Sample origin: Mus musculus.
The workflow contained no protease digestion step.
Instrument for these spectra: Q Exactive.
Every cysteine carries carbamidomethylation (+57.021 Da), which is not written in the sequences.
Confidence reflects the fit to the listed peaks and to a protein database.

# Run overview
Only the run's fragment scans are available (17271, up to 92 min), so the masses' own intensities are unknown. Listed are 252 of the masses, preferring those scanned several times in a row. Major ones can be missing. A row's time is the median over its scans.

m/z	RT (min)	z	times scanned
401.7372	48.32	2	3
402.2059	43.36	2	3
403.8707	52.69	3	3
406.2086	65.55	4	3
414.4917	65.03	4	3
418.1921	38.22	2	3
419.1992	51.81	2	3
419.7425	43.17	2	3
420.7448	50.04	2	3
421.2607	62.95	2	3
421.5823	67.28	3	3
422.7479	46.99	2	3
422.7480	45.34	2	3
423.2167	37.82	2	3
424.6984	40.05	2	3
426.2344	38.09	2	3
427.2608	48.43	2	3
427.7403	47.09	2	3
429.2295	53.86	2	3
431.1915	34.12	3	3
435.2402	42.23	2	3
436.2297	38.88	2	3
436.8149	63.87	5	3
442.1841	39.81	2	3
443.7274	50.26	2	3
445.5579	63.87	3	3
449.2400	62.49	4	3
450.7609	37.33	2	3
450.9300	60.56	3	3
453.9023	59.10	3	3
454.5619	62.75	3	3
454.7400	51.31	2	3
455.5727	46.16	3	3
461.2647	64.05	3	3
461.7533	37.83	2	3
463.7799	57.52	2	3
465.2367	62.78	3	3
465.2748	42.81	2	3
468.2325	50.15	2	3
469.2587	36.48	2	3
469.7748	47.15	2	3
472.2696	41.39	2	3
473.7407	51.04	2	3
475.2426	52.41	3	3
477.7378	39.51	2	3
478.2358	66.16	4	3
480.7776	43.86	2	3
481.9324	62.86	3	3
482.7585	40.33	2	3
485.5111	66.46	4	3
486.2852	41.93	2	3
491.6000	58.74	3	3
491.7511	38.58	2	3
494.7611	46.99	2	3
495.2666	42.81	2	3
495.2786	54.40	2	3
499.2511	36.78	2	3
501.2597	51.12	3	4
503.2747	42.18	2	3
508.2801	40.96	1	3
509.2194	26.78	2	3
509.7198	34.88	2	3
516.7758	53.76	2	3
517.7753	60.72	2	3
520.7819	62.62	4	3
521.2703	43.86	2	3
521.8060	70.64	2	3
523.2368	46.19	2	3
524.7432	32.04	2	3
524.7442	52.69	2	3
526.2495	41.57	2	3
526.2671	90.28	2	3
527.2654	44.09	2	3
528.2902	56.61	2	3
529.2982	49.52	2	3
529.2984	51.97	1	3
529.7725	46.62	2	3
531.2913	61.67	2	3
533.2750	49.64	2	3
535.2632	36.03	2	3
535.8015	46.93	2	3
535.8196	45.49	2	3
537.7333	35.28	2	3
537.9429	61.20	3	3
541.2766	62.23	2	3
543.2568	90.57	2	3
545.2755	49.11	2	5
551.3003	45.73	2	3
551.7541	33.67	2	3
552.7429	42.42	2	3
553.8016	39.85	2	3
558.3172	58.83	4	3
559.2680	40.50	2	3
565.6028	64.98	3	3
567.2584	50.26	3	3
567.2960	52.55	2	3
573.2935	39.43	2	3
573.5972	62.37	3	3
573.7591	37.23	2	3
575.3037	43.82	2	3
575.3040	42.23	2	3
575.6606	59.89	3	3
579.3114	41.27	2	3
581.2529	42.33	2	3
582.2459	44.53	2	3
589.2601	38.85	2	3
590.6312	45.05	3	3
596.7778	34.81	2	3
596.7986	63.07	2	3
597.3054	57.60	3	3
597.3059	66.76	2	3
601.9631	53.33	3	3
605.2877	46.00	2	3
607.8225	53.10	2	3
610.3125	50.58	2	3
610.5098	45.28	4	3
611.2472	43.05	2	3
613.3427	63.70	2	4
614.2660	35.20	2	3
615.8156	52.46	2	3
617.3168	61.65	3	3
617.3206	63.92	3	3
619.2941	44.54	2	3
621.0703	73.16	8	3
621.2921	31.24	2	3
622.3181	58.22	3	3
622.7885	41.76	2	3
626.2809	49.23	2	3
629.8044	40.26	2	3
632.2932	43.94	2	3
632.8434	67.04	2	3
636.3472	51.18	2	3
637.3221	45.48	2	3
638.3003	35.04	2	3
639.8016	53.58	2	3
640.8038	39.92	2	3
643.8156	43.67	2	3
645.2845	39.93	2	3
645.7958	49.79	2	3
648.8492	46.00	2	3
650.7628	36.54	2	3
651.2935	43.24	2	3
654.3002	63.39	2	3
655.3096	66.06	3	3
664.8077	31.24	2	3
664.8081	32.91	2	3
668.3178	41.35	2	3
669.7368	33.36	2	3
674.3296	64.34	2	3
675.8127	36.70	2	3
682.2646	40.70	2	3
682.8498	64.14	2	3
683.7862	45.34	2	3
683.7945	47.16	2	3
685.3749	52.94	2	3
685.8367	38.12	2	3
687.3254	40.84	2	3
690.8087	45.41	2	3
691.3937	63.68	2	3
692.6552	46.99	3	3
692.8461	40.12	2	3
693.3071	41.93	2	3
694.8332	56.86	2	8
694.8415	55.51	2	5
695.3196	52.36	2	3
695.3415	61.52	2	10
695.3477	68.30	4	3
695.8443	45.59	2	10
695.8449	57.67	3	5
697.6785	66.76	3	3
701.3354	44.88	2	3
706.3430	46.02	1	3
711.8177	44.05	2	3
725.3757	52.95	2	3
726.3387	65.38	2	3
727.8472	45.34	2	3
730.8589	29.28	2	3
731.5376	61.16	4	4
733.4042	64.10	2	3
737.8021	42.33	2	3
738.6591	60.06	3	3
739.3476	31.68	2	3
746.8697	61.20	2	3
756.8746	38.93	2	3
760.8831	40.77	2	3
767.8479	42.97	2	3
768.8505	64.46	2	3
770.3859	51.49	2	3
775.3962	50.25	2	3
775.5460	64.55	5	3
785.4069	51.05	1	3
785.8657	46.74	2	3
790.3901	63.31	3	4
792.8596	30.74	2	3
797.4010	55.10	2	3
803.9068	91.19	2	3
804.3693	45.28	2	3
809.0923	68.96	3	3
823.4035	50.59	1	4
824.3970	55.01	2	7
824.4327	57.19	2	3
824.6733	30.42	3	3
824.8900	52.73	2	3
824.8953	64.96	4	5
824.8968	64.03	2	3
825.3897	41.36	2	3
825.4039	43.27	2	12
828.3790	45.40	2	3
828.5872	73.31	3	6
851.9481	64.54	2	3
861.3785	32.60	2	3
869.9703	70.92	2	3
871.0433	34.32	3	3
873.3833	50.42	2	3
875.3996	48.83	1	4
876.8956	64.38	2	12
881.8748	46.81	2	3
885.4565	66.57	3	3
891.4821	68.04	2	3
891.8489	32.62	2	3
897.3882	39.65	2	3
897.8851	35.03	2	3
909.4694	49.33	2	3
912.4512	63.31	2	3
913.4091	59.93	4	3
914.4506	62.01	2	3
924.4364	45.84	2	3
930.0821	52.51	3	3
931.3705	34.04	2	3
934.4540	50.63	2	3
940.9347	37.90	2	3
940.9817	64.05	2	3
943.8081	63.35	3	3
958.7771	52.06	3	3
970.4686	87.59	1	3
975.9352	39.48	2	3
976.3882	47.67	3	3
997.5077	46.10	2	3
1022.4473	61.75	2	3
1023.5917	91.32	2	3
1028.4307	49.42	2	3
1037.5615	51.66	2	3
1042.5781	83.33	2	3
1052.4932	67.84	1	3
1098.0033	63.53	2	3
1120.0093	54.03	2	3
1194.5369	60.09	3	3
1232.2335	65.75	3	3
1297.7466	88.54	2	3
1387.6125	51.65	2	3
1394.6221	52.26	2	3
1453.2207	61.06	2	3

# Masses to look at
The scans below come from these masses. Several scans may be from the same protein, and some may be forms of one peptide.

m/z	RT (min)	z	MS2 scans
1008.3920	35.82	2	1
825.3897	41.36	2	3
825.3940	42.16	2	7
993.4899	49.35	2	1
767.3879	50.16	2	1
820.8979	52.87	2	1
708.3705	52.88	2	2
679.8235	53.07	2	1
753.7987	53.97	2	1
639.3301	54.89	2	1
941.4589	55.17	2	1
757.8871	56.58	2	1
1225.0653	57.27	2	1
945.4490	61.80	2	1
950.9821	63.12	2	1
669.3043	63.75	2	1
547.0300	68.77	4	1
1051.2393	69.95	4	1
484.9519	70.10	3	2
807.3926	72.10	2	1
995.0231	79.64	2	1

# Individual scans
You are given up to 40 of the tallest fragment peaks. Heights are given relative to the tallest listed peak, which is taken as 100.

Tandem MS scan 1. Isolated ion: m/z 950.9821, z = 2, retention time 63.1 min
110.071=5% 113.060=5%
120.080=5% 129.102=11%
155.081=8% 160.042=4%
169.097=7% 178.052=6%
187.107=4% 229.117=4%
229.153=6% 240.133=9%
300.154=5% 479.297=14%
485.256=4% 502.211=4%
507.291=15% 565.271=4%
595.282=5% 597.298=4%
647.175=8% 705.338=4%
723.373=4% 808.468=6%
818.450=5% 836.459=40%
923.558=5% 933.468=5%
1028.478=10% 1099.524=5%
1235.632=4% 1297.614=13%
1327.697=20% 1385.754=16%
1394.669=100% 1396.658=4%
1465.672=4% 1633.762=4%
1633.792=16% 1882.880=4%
Fragment annotation:
| m/z | ion |
|---|---|
| 1028.48 | y8 |
| 1099.52 | y9 +A |
| 1297.61 | y11 +PT |
| 1394.67 | y12 +P |
| 1633.79 | y15 +PAA |
| 155.08 | b2 +GP |
| 507.29 | b6 |
| 479.30 | a6 |
| 169.10 | internal-PA |
| 240.13 | internal-PAA |
First choice: GPLPAAPPTAPERQPSWE [0.90]

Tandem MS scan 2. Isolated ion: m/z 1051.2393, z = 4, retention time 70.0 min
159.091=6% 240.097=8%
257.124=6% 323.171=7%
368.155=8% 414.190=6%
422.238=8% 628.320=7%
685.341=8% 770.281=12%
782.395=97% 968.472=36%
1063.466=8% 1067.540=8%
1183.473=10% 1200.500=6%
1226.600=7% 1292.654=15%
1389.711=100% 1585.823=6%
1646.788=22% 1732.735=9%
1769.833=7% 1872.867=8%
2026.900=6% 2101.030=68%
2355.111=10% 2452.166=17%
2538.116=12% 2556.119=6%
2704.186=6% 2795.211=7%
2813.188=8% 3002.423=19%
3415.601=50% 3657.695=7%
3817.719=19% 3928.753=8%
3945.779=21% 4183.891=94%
Fragment annotation: none
First choice: no confident match

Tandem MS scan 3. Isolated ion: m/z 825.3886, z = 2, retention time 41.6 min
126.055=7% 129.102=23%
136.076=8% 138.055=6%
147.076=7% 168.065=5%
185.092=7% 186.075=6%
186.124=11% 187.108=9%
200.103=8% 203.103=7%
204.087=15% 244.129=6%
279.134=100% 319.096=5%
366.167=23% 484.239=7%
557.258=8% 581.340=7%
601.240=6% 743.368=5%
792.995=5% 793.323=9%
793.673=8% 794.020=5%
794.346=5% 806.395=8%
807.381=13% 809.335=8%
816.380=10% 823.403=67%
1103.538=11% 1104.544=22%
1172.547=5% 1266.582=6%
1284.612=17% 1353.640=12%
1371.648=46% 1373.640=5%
Fragment annotation:
| m/z | ion |
|---|---|
| 279.13 | y2 +PY |
| 366.17 | y3 +S |
| 200.10 | b2 +AQ |
| 581.34 | b6 |
| 1284.61 | b13 |
| 1371.65 | b14 +S |
| 1353.64 | b14-H2O |
| 816.38 | prec-H2O^2 |
| 185.09 | internal-SP |
| 186.12 | internal-GK |
| 187.11 | internal-VS |
| 244.13 | internal-VSG |
| 136.08 | imm(Y) |
First choice: AQGKPVSGQESSQSPY [0.90]

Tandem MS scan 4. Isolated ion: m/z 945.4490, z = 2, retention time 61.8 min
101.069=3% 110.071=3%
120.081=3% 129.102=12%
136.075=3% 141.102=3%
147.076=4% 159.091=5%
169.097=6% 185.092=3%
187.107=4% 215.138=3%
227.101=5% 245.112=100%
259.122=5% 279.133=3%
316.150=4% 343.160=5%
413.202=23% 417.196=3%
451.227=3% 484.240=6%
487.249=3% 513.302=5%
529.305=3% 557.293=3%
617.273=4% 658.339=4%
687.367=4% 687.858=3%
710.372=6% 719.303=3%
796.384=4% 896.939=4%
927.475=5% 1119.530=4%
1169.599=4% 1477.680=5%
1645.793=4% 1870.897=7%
Fragment annotation:
| m/z | ion |
|---|---|
| 245.11 | y2 +PE |
| 316.15 | y3 +A |
| 413.20 | y4 +P |
| 484.24 | y5 +A |
| 658.34 | b6 |
| 1119.53 | b10 |
| 1477.68 | b13 +WTA |
| 1645.79 | b15 +PA |
| 227.10 | y2-H2O |
| 141.10 | internal-AP-CO |
| 169.10 | internal-AP |
| 101.07 | imm(Q) |
| 120.08 | imm(F) |
| 159.09 | imm(W) |
First choice: AVTKEEFQGEWTAPAPE [0.90]

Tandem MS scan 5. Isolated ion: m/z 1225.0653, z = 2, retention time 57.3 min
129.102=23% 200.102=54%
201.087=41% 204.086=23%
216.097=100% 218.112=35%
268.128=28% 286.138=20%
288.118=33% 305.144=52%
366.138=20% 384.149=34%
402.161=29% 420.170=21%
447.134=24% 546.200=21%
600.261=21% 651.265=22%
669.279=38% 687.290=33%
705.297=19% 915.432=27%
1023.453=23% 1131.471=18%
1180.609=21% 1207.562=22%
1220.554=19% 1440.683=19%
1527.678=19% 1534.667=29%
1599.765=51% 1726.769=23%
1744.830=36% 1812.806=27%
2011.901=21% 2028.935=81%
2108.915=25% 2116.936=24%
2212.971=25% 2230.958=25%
Fragment annotation:
| m/z | ion |
|---|---|
| 218.11 | y2 +QA |
| 305.14 | y3 +S |
| 1220.55 | y11 |
| 1534.67 | y14 +NAE |
| 1744.83 | y16 +PI |
| 2116.94 | y20 |
| 420.17 | b5 |
| 705.30 | b8 +PTS |
| 915.43 | b10 +PI |
| 1599.77 | b16 |
| 1023.45 | b20^2 |
| 200.10 | y2-H2O |
| 201.09 | y2-NH3 |
| 288.12 | y3-NH3 |
| 1726.77 | y16-H2O |
| 2011.90 | y19-H2O |
| 402.16 | b5-H2O |
| 600.26 | b7-H2O |
| 687.29 | b8-H2O |
| 268.13 | internal-SPT-H2O |
| 286.14 | internal-SPT |
| 447.13 | internal-SEDD |
First choice: SSTGSPTSPINAEKLESEDDVSQA [0.90]

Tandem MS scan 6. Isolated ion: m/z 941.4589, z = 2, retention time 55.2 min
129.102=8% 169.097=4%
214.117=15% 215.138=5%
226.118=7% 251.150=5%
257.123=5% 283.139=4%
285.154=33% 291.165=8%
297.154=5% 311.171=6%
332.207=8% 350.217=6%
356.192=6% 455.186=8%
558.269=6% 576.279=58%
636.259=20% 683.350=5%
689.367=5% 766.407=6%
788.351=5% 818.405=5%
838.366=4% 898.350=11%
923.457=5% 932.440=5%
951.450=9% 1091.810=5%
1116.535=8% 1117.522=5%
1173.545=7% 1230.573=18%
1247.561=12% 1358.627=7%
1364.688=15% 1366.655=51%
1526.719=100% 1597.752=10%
Fragment annotation:
| m/z | ion |
|---|---|
| 291.17 | y3 +SGK |
| 576.28 | y6 +PGM |
| 689.37 | y7 +L |
| 818.41 | y8 +E |
| 932.44 | y9 +N |
| 1116.54 | y11 +PS |
| 1173.55 | y12 +G |
| 1230.57 | y13 +G |
| 1358.63 | y15 +GA |
| 1526.72 | y17 +PA |
| 1597.75 | y18 +A |
| 214.12 | b2 +VN |
| 285.15 | b3 +A |
| 356.19 | b4 +A |
| 129.10 | y1-H2O |
| 558.27 | y6-H2O |
| 169.10 | internal-AP |
| 226.12 | internal-PAG |
| 257.12 | internal-NAA |
| 283.14 | internal-AGGP |
| 297.15 | internal-APAG |
| 311.17 | internal-AAPA |
First choice: VNAAPAGAGGPSNELPGMSGK [0.99]

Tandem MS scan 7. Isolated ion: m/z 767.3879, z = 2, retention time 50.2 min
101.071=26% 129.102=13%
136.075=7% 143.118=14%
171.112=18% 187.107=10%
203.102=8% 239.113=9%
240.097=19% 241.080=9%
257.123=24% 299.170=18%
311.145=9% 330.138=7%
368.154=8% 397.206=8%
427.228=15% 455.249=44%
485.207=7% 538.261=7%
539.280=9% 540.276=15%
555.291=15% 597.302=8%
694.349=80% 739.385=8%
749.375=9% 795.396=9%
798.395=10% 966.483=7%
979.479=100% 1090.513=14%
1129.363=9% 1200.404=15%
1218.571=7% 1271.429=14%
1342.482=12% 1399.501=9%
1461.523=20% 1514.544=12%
Fragment annotation:
| m/z | ion |
|---|---|
| 330.14 | y3 +SSH |
| 540.28 | y5 +PL |
| 597.30 | y6 +G |
| 694.35 | y7 +P |
| 795.40 | y8 +T |
| 979.48 | y10 +PS |
| 171.11 | b2 +GL |
| 299.17 | b3 +Q |
| 427.23 | b4 +Q |
| 555.29 | b5 +Q |
| 1090.51 | y11-NH3 |
| 1218.57 | y12-NH3 |
| 538.26 | b5-NH3 |
| 143.12 | a2 |
| 257.12 | internal-QQ |
| 539.28 | internal-PGPLSS |
| 101.07 | imm(Q) |
First choice: GLQQQPSTPGPLSSH [0.99]

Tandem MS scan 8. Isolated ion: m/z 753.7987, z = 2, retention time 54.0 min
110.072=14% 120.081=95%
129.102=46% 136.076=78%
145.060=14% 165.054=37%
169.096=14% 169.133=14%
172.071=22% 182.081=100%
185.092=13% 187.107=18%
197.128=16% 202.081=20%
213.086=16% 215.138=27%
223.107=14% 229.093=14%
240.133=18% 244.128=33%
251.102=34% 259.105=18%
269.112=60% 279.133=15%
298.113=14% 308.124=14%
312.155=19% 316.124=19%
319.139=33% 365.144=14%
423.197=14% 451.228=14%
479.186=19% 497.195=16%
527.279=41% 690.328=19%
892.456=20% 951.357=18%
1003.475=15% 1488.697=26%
Fragment annotation:
| m/z | ion |
|---|---|
| 182.08 | y1 +Y |
| 269.11 | y2 +S |
| 497.20 | y6 |
| 172.07 | b2 +NG |
| 319.14 | b3 +F |
| 251.10 | y2-H2O |
| 308.12 | y3-H2O |
| 365.14 | y4-H2O |
| 479.19 | y6-H2O |
| 145.06 | internal-GS |
| 202.08 | internal-SN |
| 229.09 | internal-GGGG |
| 259.11 | internal-GSN |
| 120.08 | imm(F) |
| 136.08 | imm(Y) |
First choice: NGFGNDGSNFGGGGSY [0.90]

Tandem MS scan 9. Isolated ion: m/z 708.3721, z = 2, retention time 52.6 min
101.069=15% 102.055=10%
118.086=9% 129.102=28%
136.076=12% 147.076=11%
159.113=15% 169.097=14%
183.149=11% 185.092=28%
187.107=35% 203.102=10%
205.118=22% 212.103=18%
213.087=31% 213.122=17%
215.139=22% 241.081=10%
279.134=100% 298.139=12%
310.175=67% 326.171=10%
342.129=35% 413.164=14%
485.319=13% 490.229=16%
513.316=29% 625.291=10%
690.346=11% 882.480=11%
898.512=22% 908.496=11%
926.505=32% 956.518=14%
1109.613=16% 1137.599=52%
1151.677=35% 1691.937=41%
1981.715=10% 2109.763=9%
Fragment annotation:
| m/z | ion |
|---|---|
| 279.13 | y2 +PY |
| 490.23 | y4 +PN |
| 513.32 | b5 |
| 926.51 | b9 |
| 1137.60 | b11 +PN |
| 908.50 | b9-H2O |
| 485.32 | a5 |
| 898.51 | a9 |
| 1109.61 | a11 |
| 625.29 | internal-PSQTPN |
| 101.07 | imm(Q) |
| 136.08 | imm(Y) |
First choice: VRTGVPSQTPNPY [0.90]

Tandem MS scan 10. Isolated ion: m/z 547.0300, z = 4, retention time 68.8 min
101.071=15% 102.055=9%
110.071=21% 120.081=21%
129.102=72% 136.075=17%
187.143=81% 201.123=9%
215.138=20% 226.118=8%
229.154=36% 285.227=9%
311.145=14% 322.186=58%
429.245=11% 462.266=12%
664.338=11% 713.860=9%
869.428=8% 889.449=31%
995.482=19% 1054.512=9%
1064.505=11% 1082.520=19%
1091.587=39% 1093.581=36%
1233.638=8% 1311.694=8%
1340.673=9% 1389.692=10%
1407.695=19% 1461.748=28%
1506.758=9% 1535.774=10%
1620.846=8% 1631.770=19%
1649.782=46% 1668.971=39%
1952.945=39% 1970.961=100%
Fragment annotation:
| m/z | ion |
|---|---|
| 322.19 | y2 +FR |
| 664.34 | y5 +QVD |
| 889.45 | y7 +PQ |
| 1970.96 | y16 |
| 215.14 | b2 +TI |
| 869.43 | y14-NH3^2 |
| 1952.95 | y16-H2O |
| 187.14 | a2 |
| 201.12 | internal-IS |
| 226.12 | internal-PQ |
| 101.07 | imm(Q) |
| 102.06 | imm(E) |
| 110.07 | imm(H) |
| 120.08 | imm(F) |
First choice: TISEEERKVHSPQQVDFR [0.60]

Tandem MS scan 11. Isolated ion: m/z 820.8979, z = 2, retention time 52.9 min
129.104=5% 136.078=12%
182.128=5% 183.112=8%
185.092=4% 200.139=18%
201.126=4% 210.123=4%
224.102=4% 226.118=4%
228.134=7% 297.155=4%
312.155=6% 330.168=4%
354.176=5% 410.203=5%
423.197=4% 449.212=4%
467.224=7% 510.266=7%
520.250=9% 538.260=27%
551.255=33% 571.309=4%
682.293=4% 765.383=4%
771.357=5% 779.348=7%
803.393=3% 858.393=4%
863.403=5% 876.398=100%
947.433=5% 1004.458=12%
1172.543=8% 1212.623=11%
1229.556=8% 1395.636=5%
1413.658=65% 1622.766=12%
Fragment annotation:
| m/z | ion |
|---|---|
| 551.26 | y6 |
| 682.29 | y7 +M |
| 779.35 | y8 +P |
| 876.40 | y9 +P |
| 947.43 | y10 +A |
| 1004.46 | y11 +G |
| 538.26 | y12^2 +A |
| 1172.54 | y13 +P |
| 1229.56 | y14 +G |
| 1413.66 | y16 +PS |
| 228.13 | b2 +QV |
| 765.38 | b9 |
| 858.39 | y9-H2O |
| 1395.64 | y16-H2O |
| 210.12 | b2-H2O |
| 200.14 | a2 |
| 185.09 | internal-PS |
| 226.12 | internal-GPA |
| 297.16 | internal-PAGA |
| 410.20 | internal-PSGPA |
| 467.22 | internal-PSGPAG |
First choice: QVPSGPAGAPPMPGGPHS [0.98]

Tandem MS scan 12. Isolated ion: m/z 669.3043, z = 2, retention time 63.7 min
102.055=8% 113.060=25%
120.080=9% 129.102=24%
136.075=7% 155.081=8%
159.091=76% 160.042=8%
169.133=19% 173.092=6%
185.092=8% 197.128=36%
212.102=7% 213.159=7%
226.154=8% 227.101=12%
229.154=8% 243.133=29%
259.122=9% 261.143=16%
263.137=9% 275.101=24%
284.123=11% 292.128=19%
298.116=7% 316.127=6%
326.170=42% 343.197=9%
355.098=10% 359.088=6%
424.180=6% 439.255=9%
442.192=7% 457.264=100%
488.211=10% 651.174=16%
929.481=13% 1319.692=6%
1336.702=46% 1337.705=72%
Fragment annotation:
| m/z | ion |
|---|---|
| 292.13 | y2 +WS |
| 173.09 | b2 +AT |
| 488.21 | b4 +EW |
| 155.08 | b2-H2O |
| 284.12 | b3-H2O |
| 102.06 | imm(E) |
| 159.09 | imm(W) |
First choice: ATEWVGATTEWS [0.90]

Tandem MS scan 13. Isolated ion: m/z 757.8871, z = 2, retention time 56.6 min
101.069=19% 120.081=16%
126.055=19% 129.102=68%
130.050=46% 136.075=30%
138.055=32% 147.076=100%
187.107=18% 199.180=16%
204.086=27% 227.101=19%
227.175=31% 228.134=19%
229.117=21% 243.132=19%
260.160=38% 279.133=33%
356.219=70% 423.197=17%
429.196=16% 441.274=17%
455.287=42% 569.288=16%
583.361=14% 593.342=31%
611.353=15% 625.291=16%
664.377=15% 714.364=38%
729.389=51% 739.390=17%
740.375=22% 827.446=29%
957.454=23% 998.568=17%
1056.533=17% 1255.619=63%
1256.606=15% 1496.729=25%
Fragment annotation:
| m/z | ion |
|---|---|
| 147.08 | y1 +Q |
| 260.16 | y2 +L |
| 714.36 | b6 |
| 827.45 | b7 +I |
| 1056.53 | b9 +ND |
| 1255.62 | b11 +QA |
| 130.05 | y1-NH3 |
| 243.13 | y2-NH3 |
| 101.07 | imm(Q) |
First choice: KVEEEVINDQALQ [0.90]

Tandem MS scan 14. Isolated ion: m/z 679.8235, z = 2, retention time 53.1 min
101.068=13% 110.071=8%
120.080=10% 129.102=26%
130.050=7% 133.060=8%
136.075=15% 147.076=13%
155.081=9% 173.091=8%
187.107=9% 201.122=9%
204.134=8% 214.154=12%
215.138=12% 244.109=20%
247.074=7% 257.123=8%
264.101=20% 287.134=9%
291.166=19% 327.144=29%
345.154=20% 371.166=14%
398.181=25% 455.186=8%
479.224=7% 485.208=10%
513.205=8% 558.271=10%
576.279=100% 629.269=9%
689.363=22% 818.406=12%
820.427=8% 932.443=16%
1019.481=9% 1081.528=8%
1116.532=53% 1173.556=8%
Relative to scan 6, this peptide measures about 523.27 Da lighter. Recurring here: scan 6's y3, y6, y7, y8, y9, y11 and y12.
Fragment annotation:
| m/z | ion |
|---|---|
| 204.13 | y2 +GK |
| 291.17 | y3 +S |
| 479.22 | y5 +GM |
| 576.28 | y6 +P |
| 689.36 | y7 +L |
| 818.41 | y8 +E |
| 932.44 | y9 +N |
| 1019.48 | y10 +S |
| 1116.53 | y11 +P |
| 1173.56 | y12 +G |
| 129.10 | y1-H2O |
| 187.11 | y2-NH3 |
| 558.27 | y6-H2O |
| 155.08 | internal-GP |
First choice: GAGGPSNELPGMSGK [0.99]

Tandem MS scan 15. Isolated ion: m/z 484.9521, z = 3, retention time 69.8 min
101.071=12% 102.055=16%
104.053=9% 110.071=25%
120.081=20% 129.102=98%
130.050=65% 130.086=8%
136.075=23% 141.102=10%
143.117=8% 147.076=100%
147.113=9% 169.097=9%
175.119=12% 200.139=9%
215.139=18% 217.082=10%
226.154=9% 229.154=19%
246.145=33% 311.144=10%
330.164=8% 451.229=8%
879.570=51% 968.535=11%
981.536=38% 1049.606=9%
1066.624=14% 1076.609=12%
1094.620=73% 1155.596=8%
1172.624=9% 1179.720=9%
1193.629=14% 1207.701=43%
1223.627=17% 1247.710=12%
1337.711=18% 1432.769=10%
Fragment annotation:
| m/z | ion |
|---|---|
| 147.08 | y1 +Q |
| 246.15 | y2 +V |
| 129.10 | b2^2 +KK |
| 981.54 | b10 |
| 1094.62 | b11 +L |
| 1207.70 | b12 +I |
| 130.05 | y1-NH3 |
| 1076.61 | b11-H2O |
| 1066.62 | a11 |
| 141.10 | internal-PA-CO |
| 169.10 | internal-PA |
| 217.08 | internal-SE |
| 226.15 | internal-KP |
| 330.16 | internal-SEL |
| 101.07 | imm(Q) |
| 102.06 | imm(E) |
First choice: KKPAGPSVSELIVQ [0.90]

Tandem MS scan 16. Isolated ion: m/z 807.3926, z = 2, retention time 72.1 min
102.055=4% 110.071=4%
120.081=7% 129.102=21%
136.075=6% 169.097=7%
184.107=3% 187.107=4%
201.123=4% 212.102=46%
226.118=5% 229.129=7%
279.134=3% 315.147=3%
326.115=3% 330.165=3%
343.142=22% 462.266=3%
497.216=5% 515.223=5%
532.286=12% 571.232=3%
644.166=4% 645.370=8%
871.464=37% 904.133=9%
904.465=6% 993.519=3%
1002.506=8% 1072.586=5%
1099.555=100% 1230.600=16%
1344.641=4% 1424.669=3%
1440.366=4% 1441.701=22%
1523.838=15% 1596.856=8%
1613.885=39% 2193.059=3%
Fragment annotation:
| m/z | ion |
|---|---|
| 279.13 | y2 +PY |
| 532.29 | y4 +PR |
| 645.37 | y5 +L |
| 871.46 | y7 +PE |
| 1002.51 | y8 +M |
| 1099.56 | y9 +P |
| 1230.60 | y10 +M |
| 1344.64 | y11 +N |
| 1441.70 | y12 +P |
| 515.22 | b5 |
| 1424.67 | y12-NH3 |
| 497.22 | b5-H2O |
| 184.11 | internal-PN-CO |
| 212.10 | internal-PN |
| 343.14 | internal-PNM |
| 571.23 | internal-PNMPM |
| 102.06 | imm(E) |
| 136.08 | imm(Y) |
First choice: ATPNMPMPELPRPY [0.99]

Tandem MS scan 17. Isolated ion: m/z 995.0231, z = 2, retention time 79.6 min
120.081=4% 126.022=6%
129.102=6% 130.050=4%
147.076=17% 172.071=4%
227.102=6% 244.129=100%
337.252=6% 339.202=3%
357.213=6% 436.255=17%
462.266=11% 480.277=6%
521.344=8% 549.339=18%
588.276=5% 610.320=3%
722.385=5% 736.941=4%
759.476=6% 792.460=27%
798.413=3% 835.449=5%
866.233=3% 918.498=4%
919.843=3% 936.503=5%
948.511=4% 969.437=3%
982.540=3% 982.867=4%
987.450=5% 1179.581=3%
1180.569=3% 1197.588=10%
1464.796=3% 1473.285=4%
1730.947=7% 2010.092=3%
Fragment annotation:
| m/z | ion |
|---|---|
| 147.08 | y1 +Q |
| 244.13 | y2 +P |
| 357.21 | y3 +I |
| 792.46 | y7 |
| 172.07 | b2 +GN |
| 987.45 | b10 |
| 1197.59 | b12 +PL |
| 130.05 | y1-NH3 |
| 227.10 | y2-NH3 |
| 339.20 | y3-H2O |
| 969.44 | b10-H2O |
| 1179.58 | b12-H2O |
| 1180.57 | b12-NH3 |
| 436.26 | internal-QPLP |
| 549.34 | internal-PPLQI |
| 588.28 | internal-PFGTGQ |
| 120.08 | imm(F) |
First choice: GNLDPFGTGQPLPPLQIPQ [0.90]

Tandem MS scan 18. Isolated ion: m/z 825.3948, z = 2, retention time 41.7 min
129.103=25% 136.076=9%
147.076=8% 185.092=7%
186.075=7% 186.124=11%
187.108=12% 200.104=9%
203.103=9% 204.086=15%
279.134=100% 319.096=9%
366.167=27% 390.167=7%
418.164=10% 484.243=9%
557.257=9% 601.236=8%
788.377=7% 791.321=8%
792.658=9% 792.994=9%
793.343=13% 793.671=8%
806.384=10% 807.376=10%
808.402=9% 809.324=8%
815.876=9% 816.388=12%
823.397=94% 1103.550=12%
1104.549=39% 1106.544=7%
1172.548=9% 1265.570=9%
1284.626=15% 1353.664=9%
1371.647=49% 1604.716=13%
Same precursor as scan 3 and at about the same time. Shared peaks include that scan's b2, b13, b14, y2 and y3.
Fragment annotation:
| m/z | ion |
|---|---|
| 279.13 | y2 +PY |
| 366.17 | y3 +S |
| 1265.57 | y12 |
| 200.10 | b2 +AQ |
| 1284.63 | b13 |
| 1371.65 | b14 +S |
| 816.39 | prec-H2O^2 |
| 136.08 | imm(Y) |
First choice: AQGKPVSGQESSQSPY [0.90]

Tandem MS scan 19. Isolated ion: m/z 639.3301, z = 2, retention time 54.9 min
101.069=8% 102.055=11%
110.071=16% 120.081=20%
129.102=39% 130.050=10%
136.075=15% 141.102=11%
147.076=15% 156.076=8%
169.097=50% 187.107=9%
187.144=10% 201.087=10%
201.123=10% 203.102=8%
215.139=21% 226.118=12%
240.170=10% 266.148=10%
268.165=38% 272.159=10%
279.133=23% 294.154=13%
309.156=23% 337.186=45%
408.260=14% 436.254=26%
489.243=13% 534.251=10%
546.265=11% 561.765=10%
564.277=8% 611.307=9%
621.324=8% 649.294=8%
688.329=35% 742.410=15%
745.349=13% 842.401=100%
Fragment annotation:
| m/z | ion |
|---|---|
| 279.13 | y2 +PY |
| 534.25 | y5 +PTG |
| 688.33 | y7 +PG |
| 745.35 | y8 +G |
| 842.40 | y9 +P |
| 169.10 | b2 +PA |
| 266.15 | b3 +P |
| 337.19 | b4 +A |
| 436.25 | b5 +V |
| 141.10 | a2 |
| 408.26 | a5 |
| 268.17 | internal-PAV |
| 309.16 | internal-PGPG |
| 136.08 | imm(Y) |
First choice: PAPAVPGPGPTGPY [0.98]

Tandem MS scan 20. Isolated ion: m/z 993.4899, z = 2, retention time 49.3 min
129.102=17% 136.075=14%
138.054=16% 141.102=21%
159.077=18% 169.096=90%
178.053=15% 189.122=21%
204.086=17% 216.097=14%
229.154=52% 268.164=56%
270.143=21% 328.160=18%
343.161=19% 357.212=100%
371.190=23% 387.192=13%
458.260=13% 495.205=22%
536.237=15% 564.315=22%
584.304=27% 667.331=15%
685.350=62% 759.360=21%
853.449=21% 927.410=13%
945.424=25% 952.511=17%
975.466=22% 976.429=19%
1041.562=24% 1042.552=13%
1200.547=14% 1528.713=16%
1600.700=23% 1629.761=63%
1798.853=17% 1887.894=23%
Fragment annotation:
| m/z | ion |
|---|---|
| 189.12 | y2 +VA |
| 357.21 | y4 +PA |
| 458.26 | y5 +T |
| 1041.56 | y11 |
| 159.08 | b2 +SA |
| 387.19 | b4 +LD |
| 945.42 | b9 |
| 1528.71 | b15 |
| 1629.76 | b16 +T |
| 927.41 | b9-H2O |
| 268.16 | internal-PAV |
| 270.14 | internal-TPA |
| 584.30 | internal-PSKAAE |
First choice: SALDQSQSQPSKAAETPAVA [0.90]

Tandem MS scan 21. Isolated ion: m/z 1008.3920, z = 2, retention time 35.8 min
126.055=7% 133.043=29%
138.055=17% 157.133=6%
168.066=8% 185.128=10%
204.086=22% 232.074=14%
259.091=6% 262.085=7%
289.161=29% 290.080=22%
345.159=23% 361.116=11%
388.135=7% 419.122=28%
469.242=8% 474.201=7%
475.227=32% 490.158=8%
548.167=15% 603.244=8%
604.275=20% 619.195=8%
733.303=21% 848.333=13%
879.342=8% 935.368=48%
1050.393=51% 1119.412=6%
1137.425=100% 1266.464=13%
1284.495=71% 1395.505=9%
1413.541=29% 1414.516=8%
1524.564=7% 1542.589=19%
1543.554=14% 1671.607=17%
Fragment annotation:
| m/z | ion |
|---|---|
| 289.16 | y3 +GGR |
| 475.23 | y5 +GE |
| 604.28 | y6 +E |
| 733.30 | y7 +E |
| 848.33 | y8 +D |
| 935.37 | y9 +S |
| 1050.39 | y10 +D |
| 1137.43 | y11 +S |
| 1284.50 | y12 +F |
| 1413.54 | y13 +E |
| 1542.59 | y14 +E |
| 1671.61 | y15 +E |
| 185.13 | b2 +IA |
| 345.16 | b3 +C |
| 474.20 | b4 +E |
| 603.24 | b5 +E |
| 879.34 | b7 +EF |
| 1119.41 | y11-H2O |
| 1524.56 | y14-H2O |
| 157.13 | a2 |
| 232.07 | internal-AC |
| 259.09 | internal-EE |
| 262.09 | internal-CE-CO |
| 290.08 | internal-CE |
| 361.12 | internal-ACE |
| 388.14 | internal-EEE |
| 419.12 | internal-CEE |
| 490.16 | internal-ACEE |
| 548.17 | internal-CEEE |
| 133.04 | imm(C(cam)) |
First choice: IACEEEFSDSDEEGEGGR [0.99]

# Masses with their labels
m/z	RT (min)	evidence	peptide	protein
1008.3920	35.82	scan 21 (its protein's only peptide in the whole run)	IACEEEFSDSDEEGEGGR	Hdac1 (rests on one peptide)
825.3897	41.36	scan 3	AQGKPVSGQESSQSPY	Sec31a
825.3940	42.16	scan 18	AQGKPVSGQESSQSPY	Sec31a
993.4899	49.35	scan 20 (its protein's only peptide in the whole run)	SALDQSQSQPSKAAETPAVA	Srrm2 (rests on one peptide)
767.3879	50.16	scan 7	GLQQQPSTPGPLSSH	Sec31a
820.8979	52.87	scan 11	QVPSGPAGAPPMPGGPHS	Mapk1ip1l
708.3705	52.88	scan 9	VRTGVPSQTPNPY	Muc13
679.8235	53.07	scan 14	GAGGPSNELPGMSGK	Synpo2
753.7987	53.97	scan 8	NGFGNDGSNFGGGGSY	Hnrnpa1
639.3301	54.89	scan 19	PAPAVPGPGPTGPY	Mapk1ip1l
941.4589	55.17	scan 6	VNAAPAGAGGPSNELPGMSGK	Synpo2
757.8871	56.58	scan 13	KVEEEVINDQALQ	Cast
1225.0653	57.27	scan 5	SSTGSPTSPINAEKLESEDDVSQA	Mylk
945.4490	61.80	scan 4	AVTKEEFQGEWTAPAPE	Rpsa
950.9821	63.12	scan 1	GPLPAAPPTAPERQPSWE	Rtn4
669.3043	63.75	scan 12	ATEWVGATTEWS	Rpsa
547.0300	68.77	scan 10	TISEEERKVHSPQQVDFR (uncertain)	Mylk, if the peptide is right
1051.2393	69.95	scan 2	no label	-
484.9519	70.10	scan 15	KKPAGPSVSELIVQ	H1-1
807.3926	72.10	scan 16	ATPNMPMPELPRPY	Mapk1ip1l
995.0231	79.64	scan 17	GNLDPFGTGQPLPPLQIPQ	Sec31a

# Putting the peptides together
- Scans 3, 7, 17 and 18: 3 peptides of Protein transport protein Sec31A (Sec31a, Q3UPL0). These scans cover residues 354-372, 788-803 and 1045-1059 of its 1230 residues.
- Scans 4 and 12: 2 peptides of Small ribosomal subunit protein uS2 (Rpsa, P14206). These scans cover residues 221-237 and 284-295 of its 295 residues.
- Scans 6 and 14: 2 peptides of Synaptopodin-2 (Synpo2, Q91YE8). These scans cover residues 844-864 of its 1087 residues.
- Scans 11, 16 and 19: 3 peptides of MAPK-interacting and spindle-stabilizing protein-like (Mapk1ip1l, Q8BH93). These scans cover residues 104-131 and 223-240 of its 242 residues.